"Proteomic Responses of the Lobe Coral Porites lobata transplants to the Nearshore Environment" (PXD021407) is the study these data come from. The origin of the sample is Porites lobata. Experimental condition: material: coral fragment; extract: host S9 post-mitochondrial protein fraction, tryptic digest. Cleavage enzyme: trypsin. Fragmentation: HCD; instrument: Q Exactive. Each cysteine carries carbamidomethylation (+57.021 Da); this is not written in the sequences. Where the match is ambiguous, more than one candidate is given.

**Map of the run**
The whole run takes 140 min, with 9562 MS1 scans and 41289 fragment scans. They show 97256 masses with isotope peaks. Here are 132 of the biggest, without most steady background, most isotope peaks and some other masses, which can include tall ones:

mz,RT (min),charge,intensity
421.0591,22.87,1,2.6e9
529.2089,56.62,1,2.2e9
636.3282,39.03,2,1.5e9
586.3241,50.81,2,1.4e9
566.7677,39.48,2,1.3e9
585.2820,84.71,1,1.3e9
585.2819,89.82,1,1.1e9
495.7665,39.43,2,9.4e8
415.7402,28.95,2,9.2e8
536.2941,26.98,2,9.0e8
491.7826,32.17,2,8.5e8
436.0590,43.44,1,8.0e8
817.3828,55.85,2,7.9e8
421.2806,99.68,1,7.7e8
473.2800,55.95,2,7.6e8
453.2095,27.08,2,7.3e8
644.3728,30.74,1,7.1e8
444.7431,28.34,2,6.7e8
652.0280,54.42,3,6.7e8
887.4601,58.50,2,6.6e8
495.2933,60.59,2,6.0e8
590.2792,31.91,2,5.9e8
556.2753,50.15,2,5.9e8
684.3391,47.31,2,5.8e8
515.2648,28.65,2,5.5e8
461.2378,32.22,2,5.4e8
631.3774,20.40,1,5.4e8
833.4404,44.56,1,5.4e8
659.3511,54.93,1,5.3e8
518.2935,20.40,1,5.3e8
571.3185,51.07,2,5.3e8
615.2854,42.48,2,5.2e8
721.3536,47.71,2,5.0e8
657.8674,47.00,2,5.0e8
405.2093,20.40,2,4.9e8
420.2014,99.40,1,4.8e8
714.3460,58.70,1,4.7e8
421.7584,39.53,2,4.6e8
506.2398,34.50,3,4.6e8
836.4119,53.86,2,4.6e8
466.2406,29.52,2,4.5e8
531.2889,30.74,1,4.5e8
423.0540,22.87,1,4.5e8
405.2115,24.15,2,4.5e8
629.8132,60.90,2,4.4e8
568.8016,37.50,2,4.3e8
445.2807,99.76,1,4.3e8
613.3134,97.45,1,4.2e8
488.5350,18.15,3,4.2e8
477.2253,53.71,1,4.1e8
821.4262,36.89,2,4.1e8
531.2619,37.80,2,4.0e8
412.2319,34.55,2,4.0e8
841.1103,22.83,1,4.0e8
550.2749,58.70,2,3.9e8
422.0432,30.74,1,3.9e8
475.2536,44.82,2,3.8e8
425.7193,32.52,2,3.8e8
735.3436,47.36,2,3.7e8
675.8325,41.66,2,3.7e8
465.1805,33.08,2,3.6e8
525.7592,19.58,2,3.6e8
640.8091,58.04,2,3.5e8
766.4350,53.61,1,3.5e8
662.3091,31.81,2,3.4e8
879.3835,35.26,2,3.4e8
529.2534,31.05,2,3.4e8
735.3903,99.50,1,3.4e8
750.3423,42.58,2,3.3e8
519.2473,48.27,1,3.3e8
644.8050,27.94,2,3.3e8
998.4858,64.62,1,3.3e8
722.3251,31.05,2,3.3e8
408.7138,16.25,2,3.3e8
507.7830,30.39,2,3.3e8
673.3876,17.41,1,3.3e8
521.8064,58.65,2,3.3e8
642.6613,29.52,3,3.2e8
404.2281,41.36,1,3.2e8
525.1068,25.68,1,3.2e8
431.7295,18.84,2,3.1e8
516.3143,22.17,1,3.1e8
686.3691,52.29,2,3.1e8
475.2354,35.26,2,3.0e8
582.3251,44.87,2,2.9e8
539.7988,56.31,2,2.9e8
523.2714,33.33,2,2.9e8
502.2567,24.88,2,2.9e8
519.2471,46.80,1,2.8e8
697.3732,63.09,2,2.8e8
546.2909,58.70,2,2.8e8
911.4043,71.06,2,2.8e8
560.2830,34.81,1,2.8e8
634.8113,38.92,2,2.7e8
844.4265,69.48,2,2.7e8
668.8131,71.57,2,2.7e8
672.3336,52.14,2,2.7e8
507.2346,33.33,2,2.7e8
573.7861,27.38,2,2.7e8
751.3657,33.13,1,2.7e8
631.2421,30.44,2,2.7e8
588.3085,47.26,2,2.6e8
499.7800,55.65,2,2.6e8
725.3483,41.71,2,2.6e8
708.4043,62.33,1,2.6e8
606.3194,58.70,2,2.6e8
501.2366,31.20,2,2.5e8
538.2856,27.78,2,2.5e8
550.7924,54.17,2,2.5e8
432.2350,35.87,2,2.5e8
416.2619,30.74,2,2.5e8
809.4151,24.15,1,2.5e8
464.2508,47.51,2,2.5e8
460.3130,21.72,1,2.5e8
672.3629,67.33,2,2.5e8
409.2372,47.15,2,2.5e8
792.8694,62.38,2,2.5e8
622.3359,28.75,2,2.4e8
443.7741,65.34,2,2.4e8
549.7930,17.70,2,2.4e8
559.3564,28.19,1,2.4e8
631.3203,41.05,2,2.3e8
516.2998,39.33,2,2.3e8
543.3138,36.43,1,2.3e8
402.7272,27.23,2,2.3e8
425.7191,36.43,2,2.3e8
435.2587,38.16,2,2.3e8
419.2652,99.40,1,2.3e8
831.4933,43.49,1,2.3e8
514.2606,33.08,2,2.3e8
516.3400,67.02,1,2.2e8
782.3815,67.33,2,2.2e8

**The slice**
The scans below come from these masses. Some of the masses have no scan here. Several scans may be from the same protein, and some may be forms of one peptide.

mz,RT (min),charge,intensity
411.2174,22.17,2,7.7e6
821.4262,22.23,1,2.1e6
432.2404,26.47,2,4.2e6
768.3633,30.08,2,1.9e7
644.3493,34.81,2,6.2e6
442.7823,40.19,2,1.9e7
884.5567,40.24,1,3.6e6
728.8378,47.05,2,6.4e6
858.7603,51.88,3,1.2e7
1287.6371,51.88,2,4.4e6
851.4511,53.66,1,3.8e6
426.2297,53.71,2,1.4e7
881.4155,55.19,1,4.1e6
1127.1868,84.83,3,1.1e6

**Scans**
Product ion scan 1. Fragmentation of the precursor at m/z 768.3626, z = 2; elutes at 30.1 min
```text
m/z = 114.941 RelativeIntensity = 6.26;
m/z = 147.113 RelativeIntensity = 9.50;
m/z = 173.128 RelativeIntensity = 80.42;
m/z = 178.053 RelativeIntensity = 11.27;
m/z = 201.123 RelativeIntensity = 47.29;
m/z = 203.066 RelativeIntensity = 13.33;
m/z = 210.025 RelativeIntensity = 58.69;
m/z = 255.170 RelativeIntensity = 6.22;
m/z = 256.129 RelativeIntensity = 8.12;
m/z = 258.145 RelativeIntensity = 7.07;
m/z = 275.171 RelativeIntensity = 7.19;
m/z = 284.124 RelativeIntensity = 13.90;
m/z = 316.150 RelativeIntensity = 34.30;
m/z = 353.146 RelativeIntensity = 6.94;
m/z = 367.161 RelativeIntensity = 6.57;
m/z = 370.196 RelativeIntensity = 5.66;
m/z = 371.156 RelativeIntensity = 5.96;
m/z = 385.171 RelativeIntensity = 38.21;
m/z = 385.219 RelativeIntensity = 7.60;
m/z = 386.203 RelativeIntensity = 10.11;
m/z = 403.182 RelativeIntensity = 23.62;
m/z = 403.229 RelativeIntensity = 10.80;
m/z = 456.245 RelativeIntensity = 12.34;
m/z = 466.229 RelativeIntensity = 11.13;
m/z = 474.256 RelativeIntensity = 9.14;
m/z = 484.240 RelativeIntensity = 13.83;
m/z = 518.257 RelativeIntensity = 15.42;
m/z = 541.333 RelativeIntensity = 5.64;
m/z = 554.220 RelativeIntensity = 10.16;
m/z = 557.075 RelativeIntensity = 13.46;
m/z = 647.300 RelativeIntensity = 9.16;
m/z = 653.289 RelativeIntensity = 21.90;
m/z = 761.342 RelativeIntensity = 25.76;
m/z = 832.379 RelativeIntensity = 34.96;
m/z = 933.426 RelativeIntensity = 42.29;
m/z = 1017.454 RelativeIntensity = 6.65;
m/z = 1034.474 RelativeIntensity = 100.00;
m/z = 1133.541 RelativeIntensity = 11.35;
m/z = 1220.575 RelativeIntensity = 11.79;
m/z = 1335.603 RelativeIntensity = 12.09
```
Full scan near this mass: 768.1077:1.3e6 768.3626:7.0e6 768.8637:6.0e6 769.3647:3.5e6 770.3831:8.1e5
Peptide call: SLDSVTTANEDQQK
Match confidence: 99%
Fragment matches:
```text
m/z = 114.941 RelativeIntensity = 6.26 label = ?;
m/z = 147.113 RelativeIntensity = 9.50 label = y1;
m/z = 173.128 RelativeIntensity = 80.42 label = a2;
m/z = 178.053 RelativeIntensity = 11.27 label = ?;
m/z = 201.123 RelativeIntensity = 47.29 label = b2;
m/z = 203.066 RelativeIntensity = 13.33 label = int. DS;
m/z = 210.025 RelativeIntensity = 58.69 label = ?;
m/z = 255.170 RelativeIntensity = 6.22 label = ?;
m/z = 256.129 RelativeIntensity = 8.12 label = ?;
m/z = 258.145 RelativeIntensity = 7.07 label = y2-NH3;
m/z = 275.171 RelativeIntensity = 7.19 label = y2;
m/z = 284.124 RelativeIntensity = 13.90 label = ?;
m/z = 316.150 RelativeIntensity = 34.30 label = b3;
m/z = 353.146 RelativeIntensity = 6.94 label = ?;
m/z = 367.161 RelativeIntensity = 6.57 label = ?;
m/z = 370.196 RelativeIntensity = 5.66 label = ?;
m/z = 371.156 RelativeIntensity = 5.96 label = ?;
m/z = 385.171 RelativeIntensity = 38.21 label = b4-H2O;
m/z = 385.219 RelativeIntensity = 7.60 label = y3-H2O;
m/z = 386.203 RelativeIntensity = 10.11 label = y3-NH3;
m/z = 403.182 RelativeIntensity = 23.62 label = b4;
m/z = 403.229 RelativeIntensity = 10.80 label = y3;
m/z = 456.245 RelativeIntensity = 12.34 label = ?;
m/z = 466.229 RelativeIntensity = 11.13 label = ?;
m/z = 474.256 RelativeIntensity = 9.14 label = ?;
m/z = 484.240 RelativeIntensity = 13.83 label = b5-H2O;
m/z = 518.257 RelativeIntensity = 15.42 label = y4;
m/z = 541.333 RelativeIntensity = 5.64 label = ?;
m/z = 554.220 RelativeIntensity = 10.16 label = ?;
m/z = 557.075 RelativeIntensity = 13.46 label = ?;
m/z = 647.300 RelativeIntensity = 9.16 label = y5;
m/z = 653.289 RelativeIntensity = 21.90 label = ?;
m/z = 761.342 RelativeIntensity = 25.76 label = y6;
m/z = 832.379 RelativeIntensity = 34.96 label = y7;
m/z = 933.426 RelativeIntensity = 42.29 label = y8;
m/z = 1017.454 RelativeIntensity = 6.65 label = y9-NH3;
m/z = 1034.474 RelativeIntensity = 100.00 label = y9;
m/z = 1133.541 RelativeIntensity = 11.35 label = y10;
m/z = 1220.575 RelativeIntensity = 11.79 label = y11;
m/z = 1335.603 RelativeIntensity = 12.09 label = y12
```

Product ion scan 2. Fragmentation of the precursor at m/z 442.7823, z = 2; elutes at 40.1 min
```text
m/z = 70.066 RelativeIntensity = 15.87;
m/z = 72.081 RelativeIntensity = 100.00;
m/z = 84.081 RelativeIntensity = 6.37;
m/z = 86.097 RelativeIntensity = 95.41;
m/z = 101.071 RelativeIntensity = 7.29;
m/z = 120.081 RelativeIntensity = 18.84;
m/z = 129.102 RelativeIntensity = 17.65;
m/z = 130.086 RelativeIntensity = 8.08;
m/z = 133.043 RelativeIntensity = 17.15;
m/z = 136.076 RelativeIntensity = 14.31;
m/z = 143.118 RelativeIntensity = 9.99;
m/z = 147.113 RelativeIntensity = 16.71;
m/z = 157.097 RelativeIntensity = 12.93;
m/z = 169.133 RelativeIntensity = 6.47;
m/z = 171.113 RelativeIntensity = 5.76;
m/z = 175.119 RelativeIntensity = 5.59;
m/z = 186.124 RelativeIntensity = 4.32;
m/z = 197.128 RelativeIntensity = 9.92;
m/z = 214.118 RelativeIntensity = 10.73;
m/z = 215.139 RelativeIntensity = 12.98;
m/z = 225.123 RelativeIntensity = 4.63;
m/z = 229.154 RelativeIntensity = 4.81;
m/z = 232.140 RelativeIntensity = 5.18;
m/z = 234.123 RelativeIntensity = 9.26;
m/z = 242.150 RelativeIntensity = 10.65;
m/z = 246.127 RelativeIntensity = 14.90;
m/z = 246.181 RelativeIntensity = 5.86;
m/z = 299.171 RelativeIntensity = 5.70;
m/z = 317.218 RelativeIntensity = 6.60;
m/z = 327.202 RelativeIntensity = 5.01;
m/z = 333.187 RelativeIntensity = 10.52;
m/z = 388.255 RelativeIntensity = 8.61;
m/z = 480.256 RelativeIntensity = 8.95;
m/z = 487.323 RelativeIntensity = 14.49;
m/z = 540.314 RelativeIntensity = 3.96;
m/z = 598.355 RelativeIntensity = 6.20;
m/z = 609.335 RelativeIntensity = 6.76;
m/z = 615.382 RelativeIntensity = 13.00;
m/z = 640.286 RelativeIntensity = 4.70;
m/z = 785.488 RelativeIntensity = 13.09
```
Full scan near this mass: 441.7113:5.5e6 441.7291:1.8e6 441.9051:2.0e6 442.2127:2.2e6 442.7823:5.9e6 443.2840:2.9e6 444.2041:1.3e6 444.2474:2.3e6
Peptide call: VGLQVAAVK
Match confidence: 99%
Fragment matches:
```text
m/z = 70.066 RelativeIntensity = 15.87 label = ?;
m/z = 72.081 RelativeIntensity = 100.00 label = immonium V;
m/z = 84.081 RelativeIntensity = 6.37 label = immonium K-NH3;
m/z = 86.097 RelativeIntensity = 95.41 label = immonium L/I;
m/z = 101.071 RelativeIntensity = 7.29 label = immonium Q;
m/z = 120.081 RelativeIntensity = 18.84 label = ?;
m/z = 129.102 RelativeIntensity = 17.65 label = a2;
m/z = 130.086 RelativeIntensity = 8.08 label = y1-NH3;
m/z = 133.043 RelativeIntensity = 17.15 label = ?;
m/z = 136.076 RelativeIntensity = 14.31 label = ?;
m/z = 143.118 RelativeIntensity = 9.99 label = int. GL-CO;
m/z = 147.113 RelativeIntensity = 16.71 label = y1;
m/z = 157.097 RelativeIntensity = 12.93 label = b2;
m/z = 169.133 RelativeIntensity = 6.47 label = ?;
m/z = 171.113 RelativeIntensity = 5.76 label = int. GL;
m/z = 175.119 RelativeIntensity = 5.59 label = ?;
m/z = 186.124 RelativeIntensity = 4.32 label = ?;
m/z = 197.128 RelativeIntensity = 9.92 label = ?;
m/z = 214.118 RelativeIntensity = 10.73 label = ?;
m/z = 215.139 RelativeIntensity = 12.98 label = ?;
m/z = 225.123 RelativeIntensity = 4.63 label = ?;
m/z = 229.154 RelativeIntensity = 4.81 label = y2-NH3;
m/z = 232.140 RelativeIntensity = 5.18 label = ?;
m/z = 234.123 RelativeIntensity = 9.26 label = ?;
m/z = 242.150 RelativeIntensity = 10.65 label = int. LQ;
m/z = 246.127 RelativeIntensity = 14.90 label = ?;
m/z = 246.181 RelativeIntensity = 5.86 label = y2;
m/z = 299.171 RelativeIntensity = 5.70 label = int. GLQ;
m/z = 317.218 RelativeIntensity = 6.60 label = y3;
m/z = 327.202 RelativeIntensity = 5.01 label = ?;
m/z = 333.187 RelativeIntensity = 10.52 label = ?;
m/z = 388.255 RelativeIntensity = 8.61 label = y4;
m/z = 480.256 RelativeIntensity = 8.95 label = ?;
m/z = 487.323 RelativeIntensity = 14.49 label = y5;
m/z = 540.314 RelativeIntensity = 3.96 label = ?;
m/z = 598.355 RelativeIntensity = 6.20 label = y6-NH3;
m/z = 609.335 RelativeIntensity = 6.76 label = ?;
m/z = 615.382 RelativeIntensity = 13.00 label = y6;
m/z = 640.286 RelativeIntensity = 4.70 label = ?;
m/z = 785.488 RelativeIntensity = 13.09 label = y8
```

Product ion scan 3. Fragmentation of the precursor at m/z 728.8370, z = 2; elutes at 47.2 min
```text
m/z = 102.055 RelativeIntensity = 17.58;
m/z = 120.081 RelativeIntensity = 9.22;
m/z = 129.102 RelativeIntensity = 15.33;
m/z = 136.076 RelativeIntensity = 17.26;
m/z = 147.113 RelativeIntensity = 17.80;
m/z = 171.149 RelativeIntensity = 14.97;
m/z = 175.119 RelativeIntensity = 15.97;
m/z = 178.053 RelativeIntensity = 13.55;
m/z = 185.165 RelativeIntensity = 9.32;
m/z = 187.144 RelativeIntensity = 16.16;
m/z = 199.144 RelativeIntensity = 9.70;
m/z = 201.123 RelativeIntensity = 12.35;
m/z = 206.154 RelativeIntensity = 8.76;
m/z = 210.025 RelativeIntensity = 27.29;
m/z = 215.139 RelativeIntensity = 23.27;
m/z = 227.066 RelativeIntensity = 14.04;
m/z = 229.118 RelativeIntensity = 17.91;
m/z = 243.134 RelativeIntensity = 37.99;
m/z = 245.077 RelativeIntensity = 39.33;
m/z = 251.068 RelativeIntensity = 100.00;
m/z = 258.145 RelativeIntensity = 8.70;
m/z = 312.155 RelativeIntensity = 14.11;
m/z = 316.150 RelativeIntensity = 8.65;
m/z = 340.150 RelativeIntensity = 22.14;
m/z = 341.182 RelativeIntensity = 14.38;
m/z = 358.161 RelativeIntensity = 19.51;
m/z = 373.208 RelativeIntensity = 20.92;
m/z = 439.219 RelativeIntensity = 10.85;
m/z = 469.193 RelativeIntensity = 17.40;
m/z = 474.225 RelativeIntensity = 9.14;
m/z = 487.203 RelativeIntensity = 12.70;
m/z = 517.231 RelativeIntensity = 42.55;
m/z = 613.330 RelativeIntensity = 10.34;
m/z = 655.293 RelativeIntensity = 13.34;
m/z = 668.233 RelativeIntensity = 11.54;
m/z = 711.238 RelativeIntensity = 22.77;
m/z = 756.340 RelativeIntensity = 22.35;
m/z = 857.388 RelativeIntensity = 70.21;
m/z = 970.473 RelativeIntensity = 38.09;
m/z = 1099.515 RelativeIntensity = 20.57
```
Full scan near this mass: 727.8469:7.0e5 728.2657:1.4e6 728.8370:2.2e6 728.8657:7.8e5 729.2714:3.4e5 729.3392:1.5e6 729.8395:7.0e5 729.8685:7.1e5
Peptide call: EDLEITTSEYEK
Match confidence: 99%
Fragment matches:
```text
m/z = 102.055 RelativeIntensity = 17.58 label = a1;
m/z = 120.081 RelativeIntensity = 9.22 label = ?;
m/z = 129.102 RelativeIntensity = 15.33 label = y1-H2O;
m/z = 136.076 RelativeIntensity = 17.26 label = immonium Y;
m/z = 147.113 RelativeIntensity = 17.80 label = y1;
m/z = 171.149 RelativeIntensity = 14.97 label = ?;
m/z = 175.119 RelativeIntensity = 15.97 label = ?;
m/z = 178.053 RelativeIntensity = 13.55 label = ?;
m/z = 185.165 RelativeIntensity = 9.32 label = ?;
m/z = 187.144 RelativeIntensity = 16.16 label = int. IT-CO;
m/z = 199.144 RelativeIntensity = 9.70 label = ?;
m/z = 201.123 RelativeIntensity = 12.35 label = int. DL-CO;
m/z = 206.154 RelativeIntensity = 8.76 label = ?;
m/z = 210.025 RelativeIntensity = 27.29 label = ?;
m/z = 215.139 RelativeIntensity = 23.27 label = int. IT;
m/z = 227.066 RelativeIntensity = 14.04 label = b2-H2O;
m/z = 229.118 RelativeIntensity = 17.91 label = int. DL;
m/z = 243.134 RelativeIntensity = 37.99 label = int. LE;
m/z = 245.077 RelativeIntensity = 39.33 label = b2;
m/z = 251.068 RelativeIntensity = 100.00 label = ?;
m/z = 258.145 RelativeIntensity = 8.70 label = y2-H2O;
m/z = 312.155 RelativeIntensity = 14.11 label = ?;
m/z = 316.150 RelativeIntensity = 8.65 label = ?;
m/z = 340.150 RelativeIntensity = 22.14 label = b3-H2O;
m/z = 341.182 RelativeIntensity = 14.38 label = ?;
m/z = 358.161 RelativeIntensity = 19.51 label = b3;
m/z = 373.208 RelativeIntensity = 20.92 label = ?;
m/z = 439.219 RelativeIntensity = 10.85 label = y3;
m/z = 469.193 RelativeIntensity = 17.40 label = b4-H2O;
m/z = 474.225 RelativeIntensity = 9.14 label = ?;
m/z = 487.203 RelativeIntensity = 12.70 label = b4;
m/z = 517.231 RelativeIntensity = 42.55 label = ?;
m/z = 613.330 RelativeIntensity = 10.34 label = ?;
m/z = 655.293 RelativeIntensity = 13.34 label = y5;
m/z = 668.233 RelativeIntensity = 11.54 label = ?;
m/z = 711.238 RelativeIntensity = 22.77 label = ?;
m/z = 756.340 RelativeIntensity = 22.35 label = y6;
m/z = 857.388 RelativeIntensity = 70.21 label = y7;
m/z = 970.473 RelativeIntensity = 38.09 label = y8;
m/z = 1099.515 RelativeIntensity = 20.57 label = y9
```

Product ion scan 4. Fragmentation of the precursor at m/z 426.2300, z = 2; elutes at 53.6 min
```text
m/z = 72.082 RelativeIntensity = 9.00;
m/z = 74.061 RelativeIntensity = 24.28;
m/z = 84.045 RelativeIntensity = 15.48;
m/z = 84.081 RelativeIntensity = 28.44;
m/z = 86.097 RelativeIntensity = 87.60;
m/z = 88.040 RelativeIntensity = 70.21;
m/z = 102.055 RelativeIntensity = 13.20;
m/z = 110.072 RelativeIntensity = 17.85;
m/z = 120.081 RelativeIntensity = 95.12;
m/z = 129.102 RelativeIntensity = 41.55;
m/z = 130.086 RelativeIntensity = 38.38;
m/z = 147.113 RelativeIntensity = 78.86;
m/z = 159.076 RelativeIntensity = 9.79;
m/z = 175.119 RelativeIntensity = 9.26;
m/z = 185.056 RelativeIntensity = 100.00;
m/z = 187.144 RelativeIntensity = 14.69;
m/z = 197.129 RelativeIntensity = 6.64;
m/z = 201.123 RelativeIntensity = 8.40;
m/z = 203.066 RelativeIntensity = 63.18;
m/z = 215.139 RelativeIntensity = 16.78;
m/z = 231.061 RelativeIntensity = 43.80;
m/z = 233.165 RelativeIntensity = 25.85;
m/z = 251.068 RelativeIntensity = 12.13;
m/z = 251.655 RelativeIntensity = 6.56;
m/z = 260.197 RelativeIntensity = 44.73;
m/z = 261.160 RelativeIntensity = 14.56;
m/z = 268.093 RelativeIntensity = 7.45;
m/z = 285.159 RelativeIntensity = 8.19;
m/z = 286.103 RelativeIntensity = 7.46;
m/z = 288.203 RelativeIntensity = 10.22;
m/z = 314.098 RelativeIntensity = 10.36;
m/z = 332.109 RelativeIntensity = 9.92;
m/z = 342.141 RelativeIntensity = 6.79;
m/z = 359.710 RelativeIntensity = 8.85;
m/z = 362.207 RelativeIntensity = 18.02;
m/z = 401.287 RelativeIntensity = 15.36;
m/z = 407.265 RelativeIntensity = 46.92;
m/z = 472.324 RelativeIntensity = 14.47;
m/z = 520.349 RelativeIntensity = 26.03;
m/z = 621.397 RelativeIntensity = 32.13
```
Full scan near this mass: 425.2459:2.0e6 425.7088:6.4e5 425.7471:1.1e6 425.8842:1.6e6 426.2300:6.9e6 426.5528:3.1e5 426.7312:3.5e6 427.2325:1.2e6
Peptide call: DDTLFLK
Match confidence: 99%
Fragment matches:
```text
m/z = 72.082 RelativeIntensity = 9.00 label = ?;
m/z = 74.061 RelativeIntensity = 24.28 label = immonium T;
m/z = 84.045 RelativeIntensity = 15.48 label = ?;
m/z = 84.081 RelativeIntensity = 28.44 label = immonium K-NH3;
m/z = 86.097 RelativeIntensity = 87.60 label = immonium L/I;
m/z = 88.040 RelativeIntensity = 70.21 label = a1;
m/z = 102.055 RelativeIntensity = 13.20 label = ?;
m/z = 110.072 RelativeIntensity = 17.85 label = ?;
m/z = 120.081 RelativeIntensity = 95.12 label = immonium F;
m/z = 129.102 RelativeIntensity = 41.55 label = y1-H2O;
m/z = 130.086 RelativeIntensity = 38.38 label = y1-NH3;
m/z = 147.113 RelativeIntensity = 78.86 label = y1;
m/z = 159.076 RelativeIntensity = 9.79 label = ?;
m/z = 175.119 RelativeIntensity = 9.26 label = ?;
m/z = 185.056 RelativeIntensity = 100.00 label = ?;
m/z = 187.144 RelativeIntensity = 14.69 label = int. TL-CO;
m/z = 197.129 RelativeIntensity = 6.64 label = int. TL-H2O;
m/z = 201.123 RelativeIntensity = 8.40 label = ?;
m/z = 203.066 RelativeIntensity = 63.18 label = a2;
m/z = 215.139 RelativeIntensity = 16.78 label = int. TL;
m/z = 231.061 RelativeIntensity = 43.80 label = b2;
m/z = 233.165 RelativeIntensity = 25.85 label = int. LF-CO;
m/z = 251.068 RelativeIntensity = 12.13 label = ?;
m/z = 251.655 RelativeIntensity = 6.56 label = ?;
m/z = 260.197 RelativeIntensity = 44.73 label = y2;
m/z = 261.160 RelativeIntensity = 14.56 label = int. LF;
m/z = 268.093 RelativeIntensity = 7.45 label = ?;
m/z = 285.159 RelativeIntensity = 8.19 label = ?;
m/z = 286.103 RelativeIntensity = 7.46 label = ?;
m/z = 288.203 RelativeIntensity = 10.22 label = ?;
m/z = 314.098 RelativeIntensity = 10.36 label = b3-H2O;
m/z = 332.109 RelativeIntensity = 9.92 label = b3;
m/z = 342.141 RelativeIntensity = 6.79 label = ?;
m/z = 359.710 RelativeIntensity = 8.85 label = y6-H2O 2+;
m/z = 362.207 RelativeIntensity = 18.02 label = int. TLF;
m/z = 401.287 RelativeIntensity = 15.36 label = ?;
m/z = 407.265 RelativeIntensity = 46.92 label = y3;
m/z = 472.324 RelativeIntensity = 14.47 label = ?;
m/z = 520.349 RelativeIntensity = 26.03 label = y4;
m/z = 621.397 RelativeIntensity = 32.13 label = y5
```

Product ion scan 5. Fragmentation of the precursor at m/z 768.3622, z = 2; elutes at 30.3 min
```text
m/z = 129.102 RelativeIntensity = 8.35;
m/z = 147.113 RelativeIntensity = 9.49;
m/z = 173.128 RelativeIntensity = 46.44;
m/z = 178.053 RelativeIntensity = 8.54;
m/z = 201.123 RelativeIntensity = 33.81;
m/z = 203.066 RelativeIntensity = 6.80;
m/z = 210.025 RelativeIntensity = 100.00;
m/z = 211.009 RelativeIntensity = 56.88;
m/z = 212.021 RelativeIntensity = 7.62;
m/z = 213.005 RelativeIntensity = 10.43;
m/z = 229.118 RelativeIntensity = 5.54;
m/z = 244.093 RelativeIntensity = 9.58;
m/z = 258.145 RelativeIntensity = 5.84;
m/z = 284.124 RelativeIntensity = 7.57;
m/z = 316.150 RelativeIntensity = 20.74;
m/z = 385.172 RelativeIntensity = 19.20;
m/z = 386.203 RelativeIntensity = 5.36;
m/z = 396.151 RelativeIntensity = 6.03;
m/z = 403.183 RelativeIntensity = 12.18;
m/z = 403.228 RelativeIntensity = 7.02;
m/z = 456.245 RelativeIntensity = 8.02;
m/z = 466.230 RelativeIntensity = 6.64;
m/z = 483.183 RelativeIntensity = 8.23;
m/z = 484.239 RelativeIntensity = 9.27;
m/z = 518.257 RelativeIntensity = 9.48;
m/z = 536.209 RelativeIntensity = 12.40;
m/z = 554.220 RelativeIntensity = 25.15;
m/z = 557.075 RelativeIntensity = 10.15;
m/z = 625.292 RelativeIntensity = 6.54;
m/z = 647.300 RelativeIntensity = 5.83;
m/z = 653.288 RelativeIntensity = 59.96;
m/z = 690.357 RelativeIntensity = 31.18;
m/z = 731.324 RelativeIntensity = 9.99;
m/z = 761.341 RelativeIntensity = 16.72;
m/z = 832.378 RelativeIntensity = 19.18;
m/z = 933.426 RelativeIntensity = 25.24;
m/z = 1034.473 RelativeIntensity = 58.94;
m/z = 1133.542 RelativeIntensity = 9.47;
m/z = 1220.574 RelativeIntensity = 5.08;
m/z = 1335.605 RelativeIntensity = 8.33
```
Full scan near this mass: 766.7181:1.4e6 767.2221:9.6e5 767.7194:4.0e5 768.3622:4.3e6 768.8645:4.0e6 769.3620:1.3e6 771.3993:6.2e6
Same precursor as scan 1 and at about the same time. The peaks in common include that scan's y5, y6, y7, y8, y9, y10, y11 and y12.
Peptide call: SLDSVTTANEDQQK
Match confidence: 99%
Fragment matches:
```text
m/z = 129.102 RelativeIntensity = 8.35 label = y1-H2O;
m/z = 147.113 RelativeIntensity = 9.49 label = y1;
m/z = 173.128 RelativeIntensity = 46.44 label = a2;
m/z = 178.053 RelativeIntensity = 8.54 label = ?;
m/z = 201.123 RelativeIntensity = 33.81 label = b2;
m/z = 203.066 RelativeIntensity = 6.80 label = int. DS;
m/z = 210.025 RelativeIntensity = 100.00 label = ?;
m/z = 211.009 RelativeIntensity = 56.88 label = ?;
m/z = 212.021 RelativeIntensity = 7.62 label = ?;
m/z = 213.005 RelativeIntensity = 10.43 label = ?;
m/z = 229.118 RelativeIntensity = 5.54 label = int. LD;
m/z = 244.093 RelativeIntensity = 9.58 label = int. NE;
m/z = 258.145 RelativeIntensity = 5.84 label = y2-NH3;
m/z = 284.124 RelativeIntensity = 7.57 label = ?;
m/z = 316.150 RelativeIntensity = 20.74 label = b3;
m/z = 385.172 RelativeIntensity = 19.20 label = b4-H2O;
m/z = 386.203 RelativeIntensity = 5.36 label = y3-NH3;
m/z = 396.151 RelativeIntensity = 6.03 label = ?;
m/z = 403.183 RelativeIntensity = 12.18 label = b4;
m/z = 403.228 RelativeIntensity = 7.02 label = y3;
m/z = 456.245 RelativeIntensity = 8.02 label = ?;
m/z = 466.230 RelativeIntensity = 6.64 label = ?;
m/z = 483.183 RelativeIntensity = 8.23 label = ?;
m/z = 484.239 RelativeIntensity = 9.27 label = b5-H2O;
m/z = 518.257 RelativeIntensity = 9.48 label = y4;
m/z = 536.209 RelativeIntensity = 12.40 label = ?;
m/z = 554.220 RelativeIntensity = 25.15 label = ?;
m/z = 557.075 RelativeIntensity = 10.15 label = ?;
m/z = 625.292 RelativeIntensity = 6.54 label = ?;
m/z = 647.300 RelativeIntensity = 5.83 label = y5;
m/z = 653.288 RelativeIntensity = 59.96 label = ?;
m/z = 690.357 RelativeIntensity = 31.18 label = ?;
m/z = 731.324 RelativeIntensity = 9.99 label = ?;
m/z = 761.341 RelativeIntensity = 16.72 label = y6;
m/z = 832.378 RelativeIntensity = 19.18 label = y7;
m/z = 933.426 RelativeIntensity = 25.24 label = y8;
m/z = 1034.473 RelativeIntensity = 58.94 label = y9;
m/z = 1133.542 RelativeIntensity = 9.47 label = y10;
m/z = 1220.574 RelativeIntensity = 5.08 label = y11;
m/z = 1335.605 RelativeIntensity = 8.33 label = y12
```

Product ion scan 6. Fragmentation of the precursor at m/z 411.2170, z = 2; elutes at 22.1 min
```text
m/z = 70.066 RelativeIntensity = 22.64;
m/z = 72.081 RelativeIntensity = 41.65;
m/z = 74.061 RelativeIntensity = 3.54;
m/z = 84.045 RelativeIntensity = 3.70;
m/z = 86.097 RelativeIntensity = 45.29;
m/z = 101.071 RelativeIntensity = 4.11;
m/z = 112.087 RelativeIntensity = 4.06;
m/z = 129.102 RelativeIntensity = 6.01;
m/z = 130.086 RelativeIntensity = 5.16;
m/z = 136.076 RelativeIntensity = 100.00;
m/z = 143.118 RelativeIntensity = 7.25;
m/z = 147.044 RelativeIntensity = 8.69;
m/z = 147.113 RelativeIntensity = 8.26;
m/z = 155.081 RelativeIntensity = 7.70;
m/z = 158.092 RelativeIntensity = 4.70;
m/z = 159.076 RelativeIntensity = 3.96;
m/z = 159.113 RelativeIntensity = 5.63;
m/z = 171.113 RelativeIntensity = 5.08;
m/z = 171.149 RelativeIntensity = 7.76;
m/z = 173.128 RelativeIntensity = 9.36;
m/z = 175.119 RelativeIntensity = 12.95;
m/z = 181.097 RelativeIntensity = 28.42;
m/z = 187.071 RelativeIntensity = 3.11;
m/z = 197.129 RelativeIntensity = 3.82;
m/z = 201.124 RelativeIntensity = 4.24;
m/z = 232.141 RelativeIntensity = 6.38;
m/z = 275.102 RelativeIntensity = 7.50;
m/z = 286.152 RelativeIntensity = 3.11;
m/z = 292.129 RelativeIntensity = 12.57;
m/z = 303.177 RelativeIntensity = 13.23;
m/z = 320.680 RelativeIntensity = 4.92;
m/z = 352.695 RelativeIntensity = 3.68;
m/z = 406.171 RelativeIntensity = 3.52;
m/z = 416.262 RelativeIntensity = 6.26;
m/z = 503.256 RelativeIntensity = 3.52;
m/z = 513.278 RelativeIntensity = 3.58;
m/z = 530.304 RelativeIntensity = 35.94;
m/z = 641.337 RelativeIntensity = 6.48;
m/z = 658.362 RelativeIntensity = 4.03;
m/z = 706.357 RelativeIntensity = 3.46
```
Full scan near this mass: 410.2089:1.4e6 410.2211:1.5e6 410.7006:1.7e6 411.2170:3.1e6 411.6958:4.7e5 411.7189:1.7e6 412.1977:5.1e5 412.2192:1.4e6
Peptide call: YQNIGAR
Match confidence: 90%
Fragment matches:
```text
m/z = 70.066 RelativeIntensity = 22.64 label = ?;
m/z = 72.081 RelativeIntensity = 41.65 label = ?;
m/z = 74.061 RelativeIntensity = 3.54 label = ?;
m/z = 84.045 RelativeIntensity = 3.70 label = immonium Q-NH3;
m/z = 86.097 RelativeIntensity = 45.29 label = immonium L/I;
m/z = 101.071 RelativeIntensity = 4.11 label = immonium Q;
m/z = 112.087 RelativeIntensity = 4.06 label = immonium R-NH3;
m/z = 129.102 RelativeIntensity = 6.01 label = ?;
m/z = 130.086 RelativeIntensity = 5.16 label = ?;
m/z = 136.076 RelativeIntensity = 100.00 label = immonium Y;
m/z = 143.118 RelativeIntensity = 7.25 label = int. IG-CO;
m/z = 147.044 RelativeIntensity = 8.69 label = ?;
m/z = 147.113 RelativeIntensity = 8.26 label = ?;
m/z = 155.081 RelativeIntensity = 7.70 label = ?;
m/z = 158.092 RelativeIntensity = 4.70 label = y1-NH3;
m/z = 159.076 RelativeIntensity = 3.96 label = ?;
m/z = 159.113 RelativeIntensity = 5.63 label = ?;
m/z = 171.113 RelativeIntensity = 5.08 label = int. IG;
m/z = 171.149 RelativeIntensity = 7.76 label = ?;
m/z = 173.128 RelativeIntensity = 9.36 label = ?;
m/z = 175.119 RelativeIntensity = 12.95 label = y1;
m/z = 181.097 RelativeIntensity = 28.42 label = ?;
m/z = 187.071 RelativeIntensity = 3.11 label = ?;
m/z = 197.129 RelativeIntensity = 3.82 label = ?;
m/z = 201.124 RelativeIntensity = 4.24 label = ?;
m/z = 232.141 RelativeIntensity = 6.38 label = ?;
m/z = 275.102 RelativeIntensity = 7.50 label = b2-NH3;
m/z = 286.152 RelativeIntensity = 3.11 label = y3-NH3;
m/z = 292.129 RelativeIntensity = 12.57 label = b2;
m/z = 303.177 RelativeIntensity = 13.23 label = y3;
m/z = 320.680 RelativeIntensity = 4.92 label = ?;
m/z = 352.695 RelativeIntensity = 3.68 label = ?;
m/z = 406.171 RelativeIntensity = 3.52 label = b3;
m/z = 416.262 RelativeIntensity = 6.26 label = y4;
m/z = 503.256 RelativeIntensity = 3.52 label = ?;
m/z = 513.278 RelativeIntensity = 3.58 label = y5-NH3;
m/z = 530.304 RelativeIntensity = 35.94 label = y5;
m/z = 641.337 RelativeIntensity = 6.48 label = y6-NH3;
m/z = 658.362 RelativeIntensity = 4.03 label = y6;
m/z = 706.357 RelativeIntensity = 3.46 label = ?
```

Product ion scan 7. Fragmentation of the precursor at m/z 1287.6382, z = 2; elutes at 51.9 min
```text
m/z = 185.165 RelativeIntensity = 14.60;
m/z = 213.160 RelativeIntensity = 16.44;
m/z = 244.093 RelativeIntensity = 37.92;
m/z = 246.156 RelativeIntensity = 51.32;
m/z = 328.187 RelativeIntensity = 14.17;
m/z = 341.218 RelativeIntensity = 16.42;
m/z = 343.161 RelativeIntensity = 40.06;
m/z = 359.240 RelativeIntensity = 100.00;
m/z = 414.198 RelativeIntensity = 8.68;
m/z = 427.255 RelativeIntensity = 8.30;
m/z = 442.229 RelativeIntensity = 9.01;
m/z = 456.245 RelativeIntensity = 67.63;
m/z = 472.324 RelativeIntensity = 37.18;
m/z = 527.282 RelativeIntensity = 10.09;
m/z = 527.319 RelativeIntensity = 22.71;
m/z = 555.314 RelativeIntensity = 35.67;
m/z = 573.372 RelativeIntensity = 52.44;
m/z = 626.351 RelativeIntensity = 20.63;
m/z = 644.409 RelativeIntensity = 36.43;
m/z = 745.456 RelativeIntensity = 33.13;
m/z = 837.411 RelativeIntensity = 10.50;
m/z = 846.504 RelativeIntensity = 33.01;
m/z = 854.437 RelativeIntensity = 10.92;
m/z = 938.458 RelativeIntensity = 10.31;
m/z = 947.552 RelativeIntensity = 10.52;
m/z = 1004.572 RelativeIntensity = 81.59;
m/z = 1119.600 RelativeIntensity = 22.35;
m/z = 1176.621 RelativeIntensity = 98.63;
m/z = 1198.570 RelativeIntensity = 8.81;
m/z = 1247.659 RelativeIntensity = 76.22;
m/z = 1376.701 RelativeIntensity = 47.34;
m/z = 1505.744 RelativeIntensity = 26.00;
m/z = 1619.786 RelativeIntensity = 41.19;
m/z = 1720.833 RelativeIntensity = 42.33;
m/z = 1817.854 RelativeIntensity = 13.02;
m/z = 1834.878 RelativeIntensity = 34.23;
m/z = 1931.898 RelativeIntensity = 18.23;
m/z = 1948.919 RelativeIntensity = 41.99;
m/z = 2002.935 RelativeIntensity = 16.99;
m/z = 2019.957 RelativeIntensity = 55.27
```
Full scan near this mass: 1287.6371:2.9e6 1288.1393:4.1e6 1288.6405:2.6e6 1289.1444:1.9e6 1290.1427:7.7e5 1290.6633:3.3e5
Peptide call: LVQDVANNTNEEAGDGTTTATILAR
Match confidence: 99%
Fragment matches:
```text
m/z = 185.165 RelativeIntensity = 14.60 label = a2;
m/z = 213.160 RelativeIntensity = 16.44 label = b2;
m/z = 244.093 RelativeIntensity = 37.92 label = int. QD;
m/z = 246.156 RelativeIntensity = 51.32 label = y2;
m/z = 328.187 RelativeIntensity = 14.17 label = ?;
m/z = 341.218 RelativeIntensity = 16.42 label = b3;
m/z = 343.161 RelativeIntensity = 40.06 label = int. VQD;
m/z = 359.240 RelativeIntensity = 100.00 label = y3;
m/z = 414.198 RelativeIntensity = 8.68 label = int. QDVA;
m/z = 427.255 RelativeIntensity = 8.30 label = ?;
m/z = 442.229 RelativeIntensity = 9.01 label = int. VQDV;
m/z = 456.245 RelativeIntensity = 67.63 label = b4;
m/z = 472.324 RelativeIntensity = 37.18 label = y4;
m/z = 527.282 RelativeIntensity = 10.09 label = ?;
m/z = 527.319 RelativeIntensity = 22.71 label = a5;
m/z = 555.314 RelativeIntensity = 35.67 label = b5;
m/z = 573.372 RelativeIntensity = 52.44 label = y5;
m/z = 626.351 RelativeIntensity = 20.63 label = b6;
m/z = 644.409 RelativeIntensity = 36.43 label = y6;
m/z = 745.456 RelativeIntensity = 33.13 label = y7;
m/z = 837.411 RelativeIntensity = 10.50 label = b8-NH3;
m/z = 846.504 RelativeIntensity = 33.01 label = y8;
m/z = 854.437 RelativeIntensity = 10.92 label = b8;
m/z = 938.458 RelativeIntensity = 10.31 label = b9-NH3;
m/z = 947.552 RelativeIntensity = 10.52 label = y9;
m/z = 1004.572 RelativeIntensity = 81.59 label = y10;
m/z = 1119.600 RelativeIntensity = 22.35 label = y11;
m/z = 1176.621 RelativeIntensity = 98.63 label = y12;
m/z = 1198.570 RelativeIntensity = 8.81 label = b11;
m/z = 1247.659 RelativeIntensity = 76.22 label = y13;
m/z = 1376.701 RelativeIntensity = 47.34 label = y14;
m/z = 1505.744 RelativeIntensity = 26.00 label = y15;
m/z = 1619.786 RelativeIntensity = 41.19 label = y16;
m/z = 1720.833 RelativeIntensity = 42.33 label = y17;
m/z = 1817.854 RelativeIntensity = 13.02 label = y18-NH3;
m/z = 1834.878 RelativeIntensity = 34.23 label = y18;
m/z = 1931.898 RelativeIntensity = 18.23 label = y19-NH3;
m/z = 1948.919 RelativeIntensity = 41.99 label = y19;
m/z = 2002.935 RelativeIntensity = 16.99 label = y20-NH3;
m/z = 2019.957 RelativeIntensity = 55.27 label = y20
```

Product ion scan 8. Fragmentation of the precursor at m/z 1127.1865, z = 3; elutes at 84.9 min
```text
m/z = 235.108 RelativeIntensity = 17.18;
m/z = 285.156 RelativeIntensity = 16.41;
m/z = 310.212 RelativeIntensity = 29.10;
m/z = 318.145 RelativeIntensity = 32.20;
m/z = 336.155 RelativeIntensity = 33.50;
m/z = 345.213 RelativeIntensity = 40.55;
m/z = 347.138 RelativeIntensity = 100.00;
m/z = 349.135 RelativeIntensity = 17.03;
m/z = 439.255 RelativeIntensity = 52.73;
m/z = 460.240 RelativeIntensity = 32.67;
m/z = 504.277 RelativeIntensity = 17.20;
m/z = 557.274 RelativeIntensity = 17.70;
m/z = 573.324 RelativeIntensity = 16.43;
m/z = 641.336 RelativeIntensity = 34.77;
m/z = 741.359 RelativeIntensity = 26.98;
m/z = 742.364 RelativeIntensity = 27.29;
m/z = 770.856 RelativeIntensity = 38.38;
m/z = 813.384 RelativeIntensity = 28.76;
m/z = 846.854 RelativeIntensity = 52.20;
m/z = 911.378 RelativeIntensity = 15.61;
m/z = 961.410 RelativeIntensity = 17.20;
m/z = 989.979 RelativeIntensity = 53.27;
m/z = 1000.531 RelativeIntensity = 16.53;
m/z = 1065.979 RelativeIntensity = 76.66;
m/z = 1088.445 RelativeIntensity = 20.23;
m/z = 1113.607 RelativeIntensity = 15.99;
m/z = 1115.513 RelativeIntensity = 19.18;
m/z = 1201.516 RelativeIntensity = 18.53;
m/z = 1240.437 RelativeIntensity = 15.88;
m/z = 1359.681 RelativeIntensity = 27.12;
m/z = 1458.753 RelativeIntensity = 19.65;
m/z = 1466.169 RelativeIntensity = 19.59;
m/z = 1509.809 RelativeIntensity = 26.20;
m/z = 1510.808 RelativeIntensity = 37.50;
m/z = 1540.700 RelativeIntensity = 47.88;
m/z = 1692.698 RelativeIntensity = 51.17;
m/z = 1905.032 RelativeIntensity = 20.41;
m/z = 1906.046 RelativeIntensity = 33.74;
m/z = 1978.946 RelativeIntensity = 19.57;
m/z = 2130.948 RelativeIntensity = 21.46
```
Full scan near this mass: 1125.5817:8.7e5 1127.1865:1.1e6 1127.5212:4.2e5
Peptide call: VFSM[Oxidation]EGNQGYDALNN[Deamidated]TYVDMIQEGIIDPTK
Match confidence: 15%
Runners-up: VFSM[Oxidation]EGNQGYDALN[Deamidated]NTYVDMIQEGIIDPTK (prob. 15%); VFSM[Oxidation]EGN[Deamidated]QGYDALNNTYVDMIQEGIIDPTK (prob. 15%); VFSM[Oxidation]EGNQGYDALNNTYVDMIQEGIIDPTK as its M+1 isotope (prob. 15%)
Deamidation and a 13C precursor both add about 1 Da.
Fragment matches, assuming the first:
```text
m/z = 235.108 RelativeIntensity = 17.18 label = ?;
m/z = 285.156 RelativeIntensity = 16.41 label = ?;
m/z = 310.212 RelativeIntensity = 29.10 label = ?;
m/z = 318.145 RelativeIntensity = 32.20 label = ?;
m/z = 336.155 RelativeIntensity = 33.50 label = ?;
m/z = 345.213 RelativeIntensity = 40.55 label = y3;
m/z = 347.138 RelativeIntensity = 100.00 label = ?;
m/z = 349.135 RelativeIntensity = 17.03 label = ?;
m/z = 439.255 RelativeIntensity = 52.73 label = ?;
m/z = 460.240 RelativeIntensity = 32.67 label = y4;
m/z = 504.277 RelativeIntensity = 17.20 label = ?;
m/z = 557.274 RelativeIntensity = 17.70 label = ?;
m/z = 573.324 RelativeIntensity = 16.43 label = y5;
m/z = 641.336 RelativeIntensity = 34.77 label = ?;
m/z = 741.359 RelativeIntensity = 26.98 label = ?;
m/z = 742.364 RelativeIntensity = 27.29 label = ?;
m/z = 770.856 RelativeIntensity = 38.38 label = ?;
m/z = 813.384 RelativeIntensity = 28.76 label = ?;
m/z = 846.854 RelativeIntensity = 52.20 label = ?;
m/z = 911.378 RelativeIntensity = 15.61 label = ?;
m/z = 961.410 RelativeIntensity = 17.20 label = ?;
m/z = 989.979 RelativeIntensity = 53.27 label = ?;
m/z = 1000.531 RelativeIntensity = 16.53 label = y9;
m/z = 1065.979 RelativeIntensity = 76.66 label = ?;
m/z = 1088.445 RelativeIntensity = 20.23 label = ?;
m/z = 1113.607 RelativeIntensity = 15.99 label = y10;
m/z = 1115.513 RelativeIntensity = 19.18 label = ?;
m/z = 1201.516 RelativeIntensity = 18.53 label = ?;
m/z = 1240.437 RelativeIntensity = 15.88 label = ?;
m/z = 1359.681 RelativeIntensity = 27.12 label = y12;
m/z = 1458.753 RelativeIntensity = 19.65 label = y13;
m/z = 1466.169 RelativeIntensity = 19.59 label = ?;
m/z = 1509.809 RelativeIntensity = 26.20 label = ?;
m/z = 1510.808 RelativeIntensity = 37.50 label = ?;
m/z = 1540.700 RelativeIntensity = 47.88 label = ?;
m/z = 1692.698 RelativeIntensity = 51.17 label = ?;
m/z = 1905.032 RelativeIntensity = 20.41 label = ?;
m/z = 1906.046 RelativeIntensity = 33.74 label = ?;
m/z = 1978.946 RelativeIntensity = 19.57 label = ?;
m/z = 2130.948 RelativeIntensity = 21.46 label = ?
```

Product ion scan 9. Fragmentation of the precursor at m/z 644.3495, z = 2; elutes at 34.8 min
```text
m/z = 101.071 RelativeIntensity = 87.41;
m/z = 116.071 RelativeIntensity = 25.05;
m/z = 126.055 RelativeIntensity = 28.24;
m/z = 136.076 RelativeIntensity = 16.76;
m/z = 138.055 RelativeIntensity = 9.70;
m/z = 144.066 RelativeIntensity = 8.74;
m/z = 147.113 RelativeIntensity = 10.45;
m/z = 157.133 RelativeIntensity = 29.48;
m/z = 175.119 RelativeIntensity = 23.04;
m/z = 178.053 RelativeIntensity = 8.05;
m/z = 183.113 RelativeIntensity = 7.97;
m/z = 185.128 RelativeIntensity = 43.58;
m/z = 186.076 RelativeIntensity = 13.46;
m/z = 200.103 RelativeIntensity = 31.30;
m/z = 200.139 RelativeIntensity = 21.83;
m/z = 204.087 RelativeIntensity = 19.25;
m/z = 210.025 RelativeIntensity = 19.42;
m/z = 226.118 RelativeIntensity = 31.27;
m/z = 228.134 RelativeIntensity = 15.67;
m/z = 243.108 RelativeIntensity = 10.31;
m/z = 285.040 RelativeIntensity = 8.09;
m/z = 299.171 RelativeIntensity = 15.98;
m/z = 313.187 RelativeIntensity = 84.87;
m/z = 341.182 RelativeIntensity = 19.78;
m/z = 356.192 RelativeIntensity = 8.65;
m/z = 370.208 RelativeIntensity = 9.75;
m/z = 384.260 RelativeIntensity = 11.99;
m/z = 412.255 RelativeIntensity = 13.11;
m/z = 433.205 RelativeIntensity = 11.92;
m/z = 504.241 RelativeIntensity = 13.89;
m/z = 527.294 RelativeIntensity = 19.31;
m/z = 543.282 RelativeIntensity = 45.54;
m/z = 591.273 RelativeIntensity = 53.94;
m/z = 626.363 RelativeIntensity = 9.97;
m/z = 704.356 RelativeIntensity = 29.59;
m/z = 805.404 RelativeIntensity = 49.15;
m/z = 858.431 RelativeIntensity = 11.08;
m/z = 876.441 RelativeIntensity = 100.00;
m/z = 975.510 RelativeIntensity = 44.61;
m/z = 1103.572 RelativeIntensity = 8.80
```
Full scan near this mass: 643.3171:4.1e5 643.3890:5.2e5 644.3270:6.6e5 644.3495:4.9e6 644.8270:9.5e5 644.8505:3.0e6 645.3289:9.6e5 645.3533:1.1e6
Peptide call: IAQVATISANGDK
Match confidence: 99%
Fragment matches:
```text
m/z = 101.071 RelativeIntensity = 87.41 label = immonium Q;
m/z = 116.071 RelativeIntensity = 25.05 label = ?;
m/z = 126.055 RelativeIntensity = 28.24 label = ?;
m/z = 136.076 RelativeIntensity = 16.76 label = ?;
m/z = 138.055 RelativeIntensity = 9.70 label = ?;
m/z = 144.066 RelativeIntensity = 8.74 label = ?;
m/z = 147.113 RelativeIntensity = 10.45 label = y1;
m/z = 157.133 RelativeIntensity = 29.48 label = a2;
m/z = 175.119 RelativeIntensity = 23.04 label = ?;
m/z = 178.053 RelativeIntensity = 8.05 label = ?;
m/z = 183.113 RelativeIntensity = 7.97 label = ?;
m/z = 185.128 RelativeIntensity = 43.58 label = b2;
m/z = 186.076 RelativeIntensity = 13.46 label = ?;
m/z = 200.103 RelativeIntensity = 31.30 label = int. AQ;
m/z = 200.139 RelativeIntensity = 21.83 label = int. QV-CO;
m/z = 204.087 RelativeIntensity = 19.25 label = ?;
m/z = 210.025 RelativeIntensity = 19.42 label = ?;
m/z = 226.118 RelativeIntensity = 31.27 label = ?;
m/z = 228.134 RelativeIntensity = 15.67 label = int. QV;
m/z = 243.108 RelativeIntensity = 10.31 label = int. ANG;
m/z = 285.040 RelativeIntensity = 8.09 label = ?;
m/z = 299.171 RelativeIntensity = 15.98 label = int. AQV;
m/z = 313.187 RelativeIntensity = 84.87 label = b3;
m/z = 341.182 RelativeIntensity = 19.78 label = ?;
m/z = 356.192 RelativeIntensity = 8.65 label = ?;
m/z = 370.208 RelativeIntensity = 9.75 label = int. AQVA;
m/z = 384.260 RelativeIntensity = 11.99 label = a4;
m/z = 412.255 RelativeIntensity = 13.11 label = b4;
m/z = 433.205 RelativeIntensity = 11.92 label = y4;
m/z = 504.241 RelativeIntensity = 13.89 label = y5;
m/z = 527.294 RelativeIntensity = 19.31 label = ?;
m/z = 543.282 RelativeIntensity = 45.54 label = y11-H2O 2+;
m/z = 591.273 RelativeIntensity = 53.94 label = y6;
m/z = 626.363 RelativeIntensity = 9.97 label = ?;
m/z = 704.356 RelativeIntensity = 29.59 label = y7;
m/z = 805.404 RelativeIntensity = 49.15 label = y8;
m/z = 858.431 RelativeIntensity = 11.08 label = y9-H2O;
m/z = 876.441 RelativeIntensity = 100.00 label = y9;
m/z = 975.510 RelativeIntensity = 44.61 label = y10;
m/z = 1103.572 RelativeIntensity = 8.80 label = y11
```

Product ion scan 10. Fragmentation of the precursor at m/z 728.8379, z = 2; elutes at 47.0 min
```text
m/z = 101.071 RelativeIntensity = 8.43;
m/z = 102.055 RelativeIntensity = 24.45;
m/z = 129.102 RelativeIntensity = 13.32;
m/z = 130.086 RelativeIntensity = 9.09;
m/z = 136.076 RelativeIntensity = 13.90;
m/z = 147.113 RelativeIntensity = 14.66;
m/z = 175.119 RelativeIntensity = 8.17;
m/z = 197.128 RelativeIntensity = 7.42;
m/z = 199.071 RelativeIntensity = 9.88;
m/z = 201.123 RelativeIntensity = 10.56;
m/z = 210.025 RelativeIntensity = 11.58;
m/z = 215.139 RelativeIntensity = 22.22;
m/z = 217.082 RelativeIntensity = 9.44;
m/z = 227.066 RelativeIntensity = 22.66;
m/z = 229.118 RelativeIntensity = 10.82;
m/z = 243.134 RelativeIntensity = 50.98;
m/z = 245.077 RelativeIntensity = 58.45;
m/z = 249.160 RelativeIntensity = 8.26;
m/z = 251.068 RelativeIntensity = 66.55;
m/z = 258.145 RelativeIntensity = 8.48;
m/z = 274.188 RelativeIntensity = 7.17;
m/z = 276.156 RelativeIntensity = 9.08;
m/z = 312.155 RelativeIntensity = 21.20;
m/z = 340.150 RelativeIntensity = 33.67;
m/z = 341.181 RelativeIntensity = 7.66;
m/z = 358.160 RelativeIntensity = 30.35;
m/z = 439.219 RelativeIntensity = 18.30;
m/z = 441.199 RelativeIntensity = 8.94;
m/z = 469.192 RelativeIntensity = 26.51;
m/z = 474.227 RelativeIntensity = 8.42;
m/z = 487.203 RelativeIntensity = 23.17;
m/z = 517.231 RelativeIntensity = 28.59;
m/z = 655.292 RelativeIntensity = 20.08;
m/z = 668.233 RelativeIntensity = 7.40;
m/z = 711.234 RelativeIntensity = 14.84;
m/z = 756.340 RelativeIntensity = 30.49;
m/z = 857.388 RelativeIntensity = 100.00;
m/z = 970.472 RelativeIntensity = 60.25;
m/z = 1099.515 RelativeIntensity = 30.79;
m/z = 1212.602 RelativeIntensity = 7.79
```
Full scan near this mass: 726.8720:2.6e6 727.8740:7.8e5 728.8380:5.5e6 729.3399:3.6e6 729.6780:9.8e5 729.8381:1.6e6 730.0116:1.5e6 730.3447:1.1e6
Same precursor as scan 3 and at about the same time. Recurring here: scan 3's b4, y1, y3, y5, y6, y7, y8 and y9.
Peptide call: EDLEITTSEYEK
Match confidence: 99%
Fragment matches:
```text
m/z = 101.071 RelativeIntensity = 8.43 label = ?;
m/z = 102.055 RelativeIntensity = 24.45 label = a1;
m/z = 129.102 RelativeIntensity = 13.32 label = y1-H2O;
m/z = 130.086 RelativeIntensity = 9.09 label = y1-NH3;
m/z = 136.076 RelativeIntensity = 13.90 label = immonium Y;
m/z = 147.113 RelativeIntensity = 14.66 label = y1;
m/z = 175.119 RelativeIntensity = 8.17 label = ?;
m/z = 197.128 RelativeIntensity = 7.42 label = int. IT-H2O;
m/z = 199.071 RelativeIntensity = 9.88 label = ?;
m/z = 201.123 RelativeIntensity = 10.56 label = int. DL-CO;
m/z = 210.025 RelativeIntensity = 11.58 label = ?;
m/z = 215.139 RelativeIntensity = 22.22 label = int. IT;
m/z = 217.082 RelativeIntensity = 9.44 label = a2;
m/z = 227.066 RelativeIntensity = 22.66 label = b2-H2O;
m/z = 229.118 RelativeIntensity = 10.82 label = int. DL;
m/z = 243.134 RelativeIntensity = 50.98 label = int. LE;
m/z = 245.077 RelativeIntensity = 58.45 label = b2;
m/z = 249.160 RelativeIntensity = 8.26 label = ?;
m/z = 251.068 RelativeIntensity = 66.55 label = ?;
m/z = 258.145 RelativeIntensity = 8.48 label = y2-H2O;
m/z = 274.188 RelativeIntensity = 7.17 label = ?;
m/z = 276.156 RelativeIntensity = 9.08 label = y2;
m/z = 312.155 RelativeIntensity = 21.20 label = ?;
m/z = 340.150 RelativeIntensity = 33.67 label = b3-H2O;
m/z = 341.181 RelativeIntensity = 7.66 label = ?;
m/z = 358.160 RelativeIntensity = 30.35 label = b3;
m/z = 439.219 RelativeIntensity = 18.30 label = y3;
m/z = 441.199 RelativeIntensity = 8.94 label = ?;
m/z = 469.192 RelativeIntensity = 26.51 label = b4-H2O;
m/z = 474.227 RelativeIntensity = 8.42 label = ?;
m/z = 487.203 RelativeIntensity = 23.17 label = b4;
m/z = 517.231 RelativeIntensity = 28.59 label = ?;
m/z = 655.292 RelativeIntensity = 20.08 label = y5;
m/z = 668.233 RelativeIntensity = 7.40 label = ?;
m/z = 711.234 RelativeIntensity = 14.84 label = ?;
m/z = 756.340 RelativeIntensity = 30.49 label = y6;
m/z = 857.388 RelativeIntensity = 100.00 label = y7;
m/z = 970.472 RelativeIntensity = 60.25 label = y8;
m/z = 1099.515 RelativeIntensity = 30.79 label = y9;
m/z = 1212.602 RelativeIntensity = 7.79 label = y10
```

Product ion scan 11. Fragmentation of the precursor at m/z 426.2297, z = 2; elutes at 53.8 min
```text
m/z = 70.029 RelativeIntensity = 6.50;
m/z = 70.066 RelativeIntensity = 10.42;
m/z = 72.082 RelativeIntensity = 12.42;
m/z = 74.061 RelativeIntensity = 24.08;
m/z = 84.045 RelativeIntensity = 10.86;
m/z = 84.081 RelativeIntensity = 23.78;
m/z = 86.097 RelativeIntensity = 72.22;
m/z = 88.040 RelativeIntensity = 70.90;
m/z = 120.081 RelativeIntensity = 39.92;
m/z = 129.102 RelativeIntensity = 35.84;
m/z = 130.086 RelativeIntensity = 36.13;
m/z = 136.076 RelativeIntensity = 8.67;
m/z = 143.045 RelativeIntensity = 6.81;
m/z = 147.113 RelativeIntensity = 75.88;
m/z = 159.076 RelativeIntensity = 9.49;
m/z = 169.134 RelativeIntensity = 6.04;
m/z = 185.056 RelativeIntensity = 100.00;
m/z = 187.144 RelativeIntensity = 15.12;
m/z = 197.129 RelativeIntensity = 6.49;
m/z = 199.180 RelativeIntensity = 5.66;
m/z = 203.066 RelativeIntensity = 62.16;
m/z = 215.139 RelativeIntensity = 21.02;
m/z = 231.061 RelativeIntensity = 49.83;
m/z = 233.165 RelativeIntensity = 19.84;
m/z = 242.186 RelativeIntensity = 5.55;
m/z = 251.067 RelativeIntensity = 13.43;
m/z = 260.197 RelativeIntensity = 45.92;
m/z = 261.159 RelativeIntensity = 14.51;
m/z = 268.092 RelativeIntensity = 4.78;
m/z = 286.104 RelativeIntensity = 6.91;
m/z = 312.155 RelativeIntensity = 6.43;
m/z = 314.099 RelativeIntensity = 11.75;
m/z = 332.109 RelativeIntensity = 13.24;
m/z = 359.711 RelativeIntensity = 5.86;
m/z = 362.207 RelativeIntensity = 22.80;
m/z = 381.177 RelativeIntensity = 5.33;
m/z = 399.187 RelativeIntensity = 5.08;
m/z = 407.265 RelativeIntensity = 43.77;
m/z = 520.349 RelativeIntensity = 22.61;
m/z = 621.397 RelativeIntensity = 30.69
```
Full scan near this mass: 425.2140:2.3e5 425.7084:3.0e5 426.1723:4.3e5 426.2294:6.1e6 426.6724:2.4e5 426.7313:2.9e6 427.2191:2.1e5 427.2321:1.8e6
The same precursor as scan 4 and at about the same time. Recurring here: scan 4's b2, b3, y1, y2, y3, y4 and y5.
Peptide call: DDTLFLK
Match confidence: 99%
Fragment matches:
```text
m/z = 70.029 RelativeIntensity = 6.50 label = ?;
m/z = 70.066 RelativeIntensity = 10.42 label = ?;
m/z = 72.082 RelativeIntensity = 12.42 label = ?;
m/z = 74.061 RelativeIntensity = 24.08 label = immonium T;
m/z = 84.045 RelativeIntensity = 10.86 label = ?;
m/z = 84.081 RelativeIntensity = 23.78 label = immonium K-NH3;
m/z = 86.097 RelativeIntensity = 72.22 label = immonium L/I;
m/z = 88.040 RelativeIntensity = 70.90 label = a1;
m/z = 120.081 RelativeIntensity = 39.92 label = immonium F;
m/z = 129.102 RelativeIntensity = 35.84 label = y1-H2O;
m/z = 130.086 RelativeIntensity = 36.13 label = y1-NH3;
m/z = 136.076 RelativeIntensity = 8.67 label = ?;
m/z = 143.045 RelativeIntensity = 6.81 label = ?;
m/z = 147.113 RelativeIntensity = 75.88 label = y1;
m/z = 159.076 RelativeIntensity = 9.49 label = ?;
m/z = 169.134 RelativeIntensity = 6.04 label = ?;
m/z = 185.056 RelativeIntensity = 100.00 label = ?;
m/z = 187.144 RelativeIntensity = 15.12 label = int. TL-CO;
m/z = 197.129 RelativeIntensity = 6.49 label = int. TL-H2O;
m/z = 199.180 RelativeIntensity = 5.66 label = ?;
m/z = 203.066 RelativeIntensity = 62.16 label = a2;
m/z = 215.139 RelativeIntensity = 21.02 label = int. TL;
m/z = 231.061 RelativeIntensity = 49.83 label = b2;
m/z = 233.165 RelativeIntensity = 19.84 label = int. LF-CO;
m/z = 242.186 RelativeIntensity = 5.55 label = y2-H2O;
m/z = 251.067 RelativeIntensity = 13.43 label = ?;
m/z = 260.197 RelativeIntensity = 45.92 label = y2;
m/z = 261.159 RelativeIntensity = 14.51 label = int. LF;
m/z = 268.092 RelativeIntensity = 4.78 label = ?;
m/z = 286.104 RelativeIntensity = 6.91 label = ?;
m/z = 312.155 RelativeIntensity = 6.43 label = ?;
m/z = 314.099 RelativeIntensity = 11.75 label = b3-H2O;
m/z = 332.109 RelativeIntensity = 13.24 label = b3;
m/z = 359.711 RelativeIntensity = 5.86 label = y6-H2O 2+;
m/z = 362.207 RelativeIntensity = 22.80 label = int. TLF;
m/z = 381.177 RelativeIntensity = 5.33 label = ?;
m/z = 399.187 RelativeIntensity = 5.08 label = ?;
m/z = 407.265 RelativeIntensity = 43.77 label = y3;
m/z = 520.349 RelativeIntensity = 22.61 label = y4;
m/z = 621.397 RelativeIntensity = 30.69 label = y5
```

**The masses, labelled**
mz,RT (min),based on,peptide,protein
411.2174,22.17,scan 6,YQNIGAR,Heat shock protein 60 (A0ABN8PBM7)
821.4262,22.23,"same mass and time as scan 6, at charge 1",YQNIGAR,Heat shock protein 60 (A0ABN8PBM7)
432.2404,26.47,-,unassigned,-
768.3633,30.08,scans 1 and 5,SLDSVTTANEDQQK,Heat shock protein 60 (A0ABN8PBM7)
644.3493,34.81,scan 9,IAQVATISANGDK,Heat shock protein 60 (A0ABN8PBM7)
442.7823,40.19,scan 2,VGLQVAAVK,Heat shock protein 60 (A0ABN8PBM7)
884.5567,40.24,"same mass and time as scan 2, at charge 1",VGLQVAAVK,Heat shock protein 60 (A0ABN8PBM7)
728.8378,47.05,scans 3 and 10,EDLEITTSEYEK,Heat shock protein 60 (A0ABN8PBM7)
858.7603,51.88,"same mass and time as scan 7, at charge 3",LVQDVANNTNEEAGDGTTTATILAR,Heat shock protein 60 (A0ABN8PBM7)
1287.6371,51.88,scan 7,LVQDVANNTNEEAGDGTTTATILAR,Heat shock protein 60 (A0ABN8PBM7)
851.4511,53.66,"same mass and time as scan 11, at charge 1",DDTLFLK,Heat shock protein 60 (A0ABN8PBM7)
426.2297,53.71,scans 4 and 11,DDTLFLK,Heat shock protein 60 (A0ABN8PBM7)
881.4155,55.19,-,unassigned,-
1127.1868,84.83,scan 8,VFSM[Oxidation]EGNQGYDALNN[Deamidated]TYVDMIQEGIIDPTK (only a guess),"Heat shock protein 60 (A0ABN8PBM7), if the peptide is right"

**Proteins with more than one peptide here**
- Scans 1, 2, 3, 4, 5, 6, 7, 9, 10 and 11: 7 peptides of Heat shock protein 60 (PLOB_00041239, A0ABN8PBM7). These scans cover residues 100-131, 178-190, 303-311, 363-369, 386-397 and 460-473 of its 593 residues. Scan 8 may belong here too.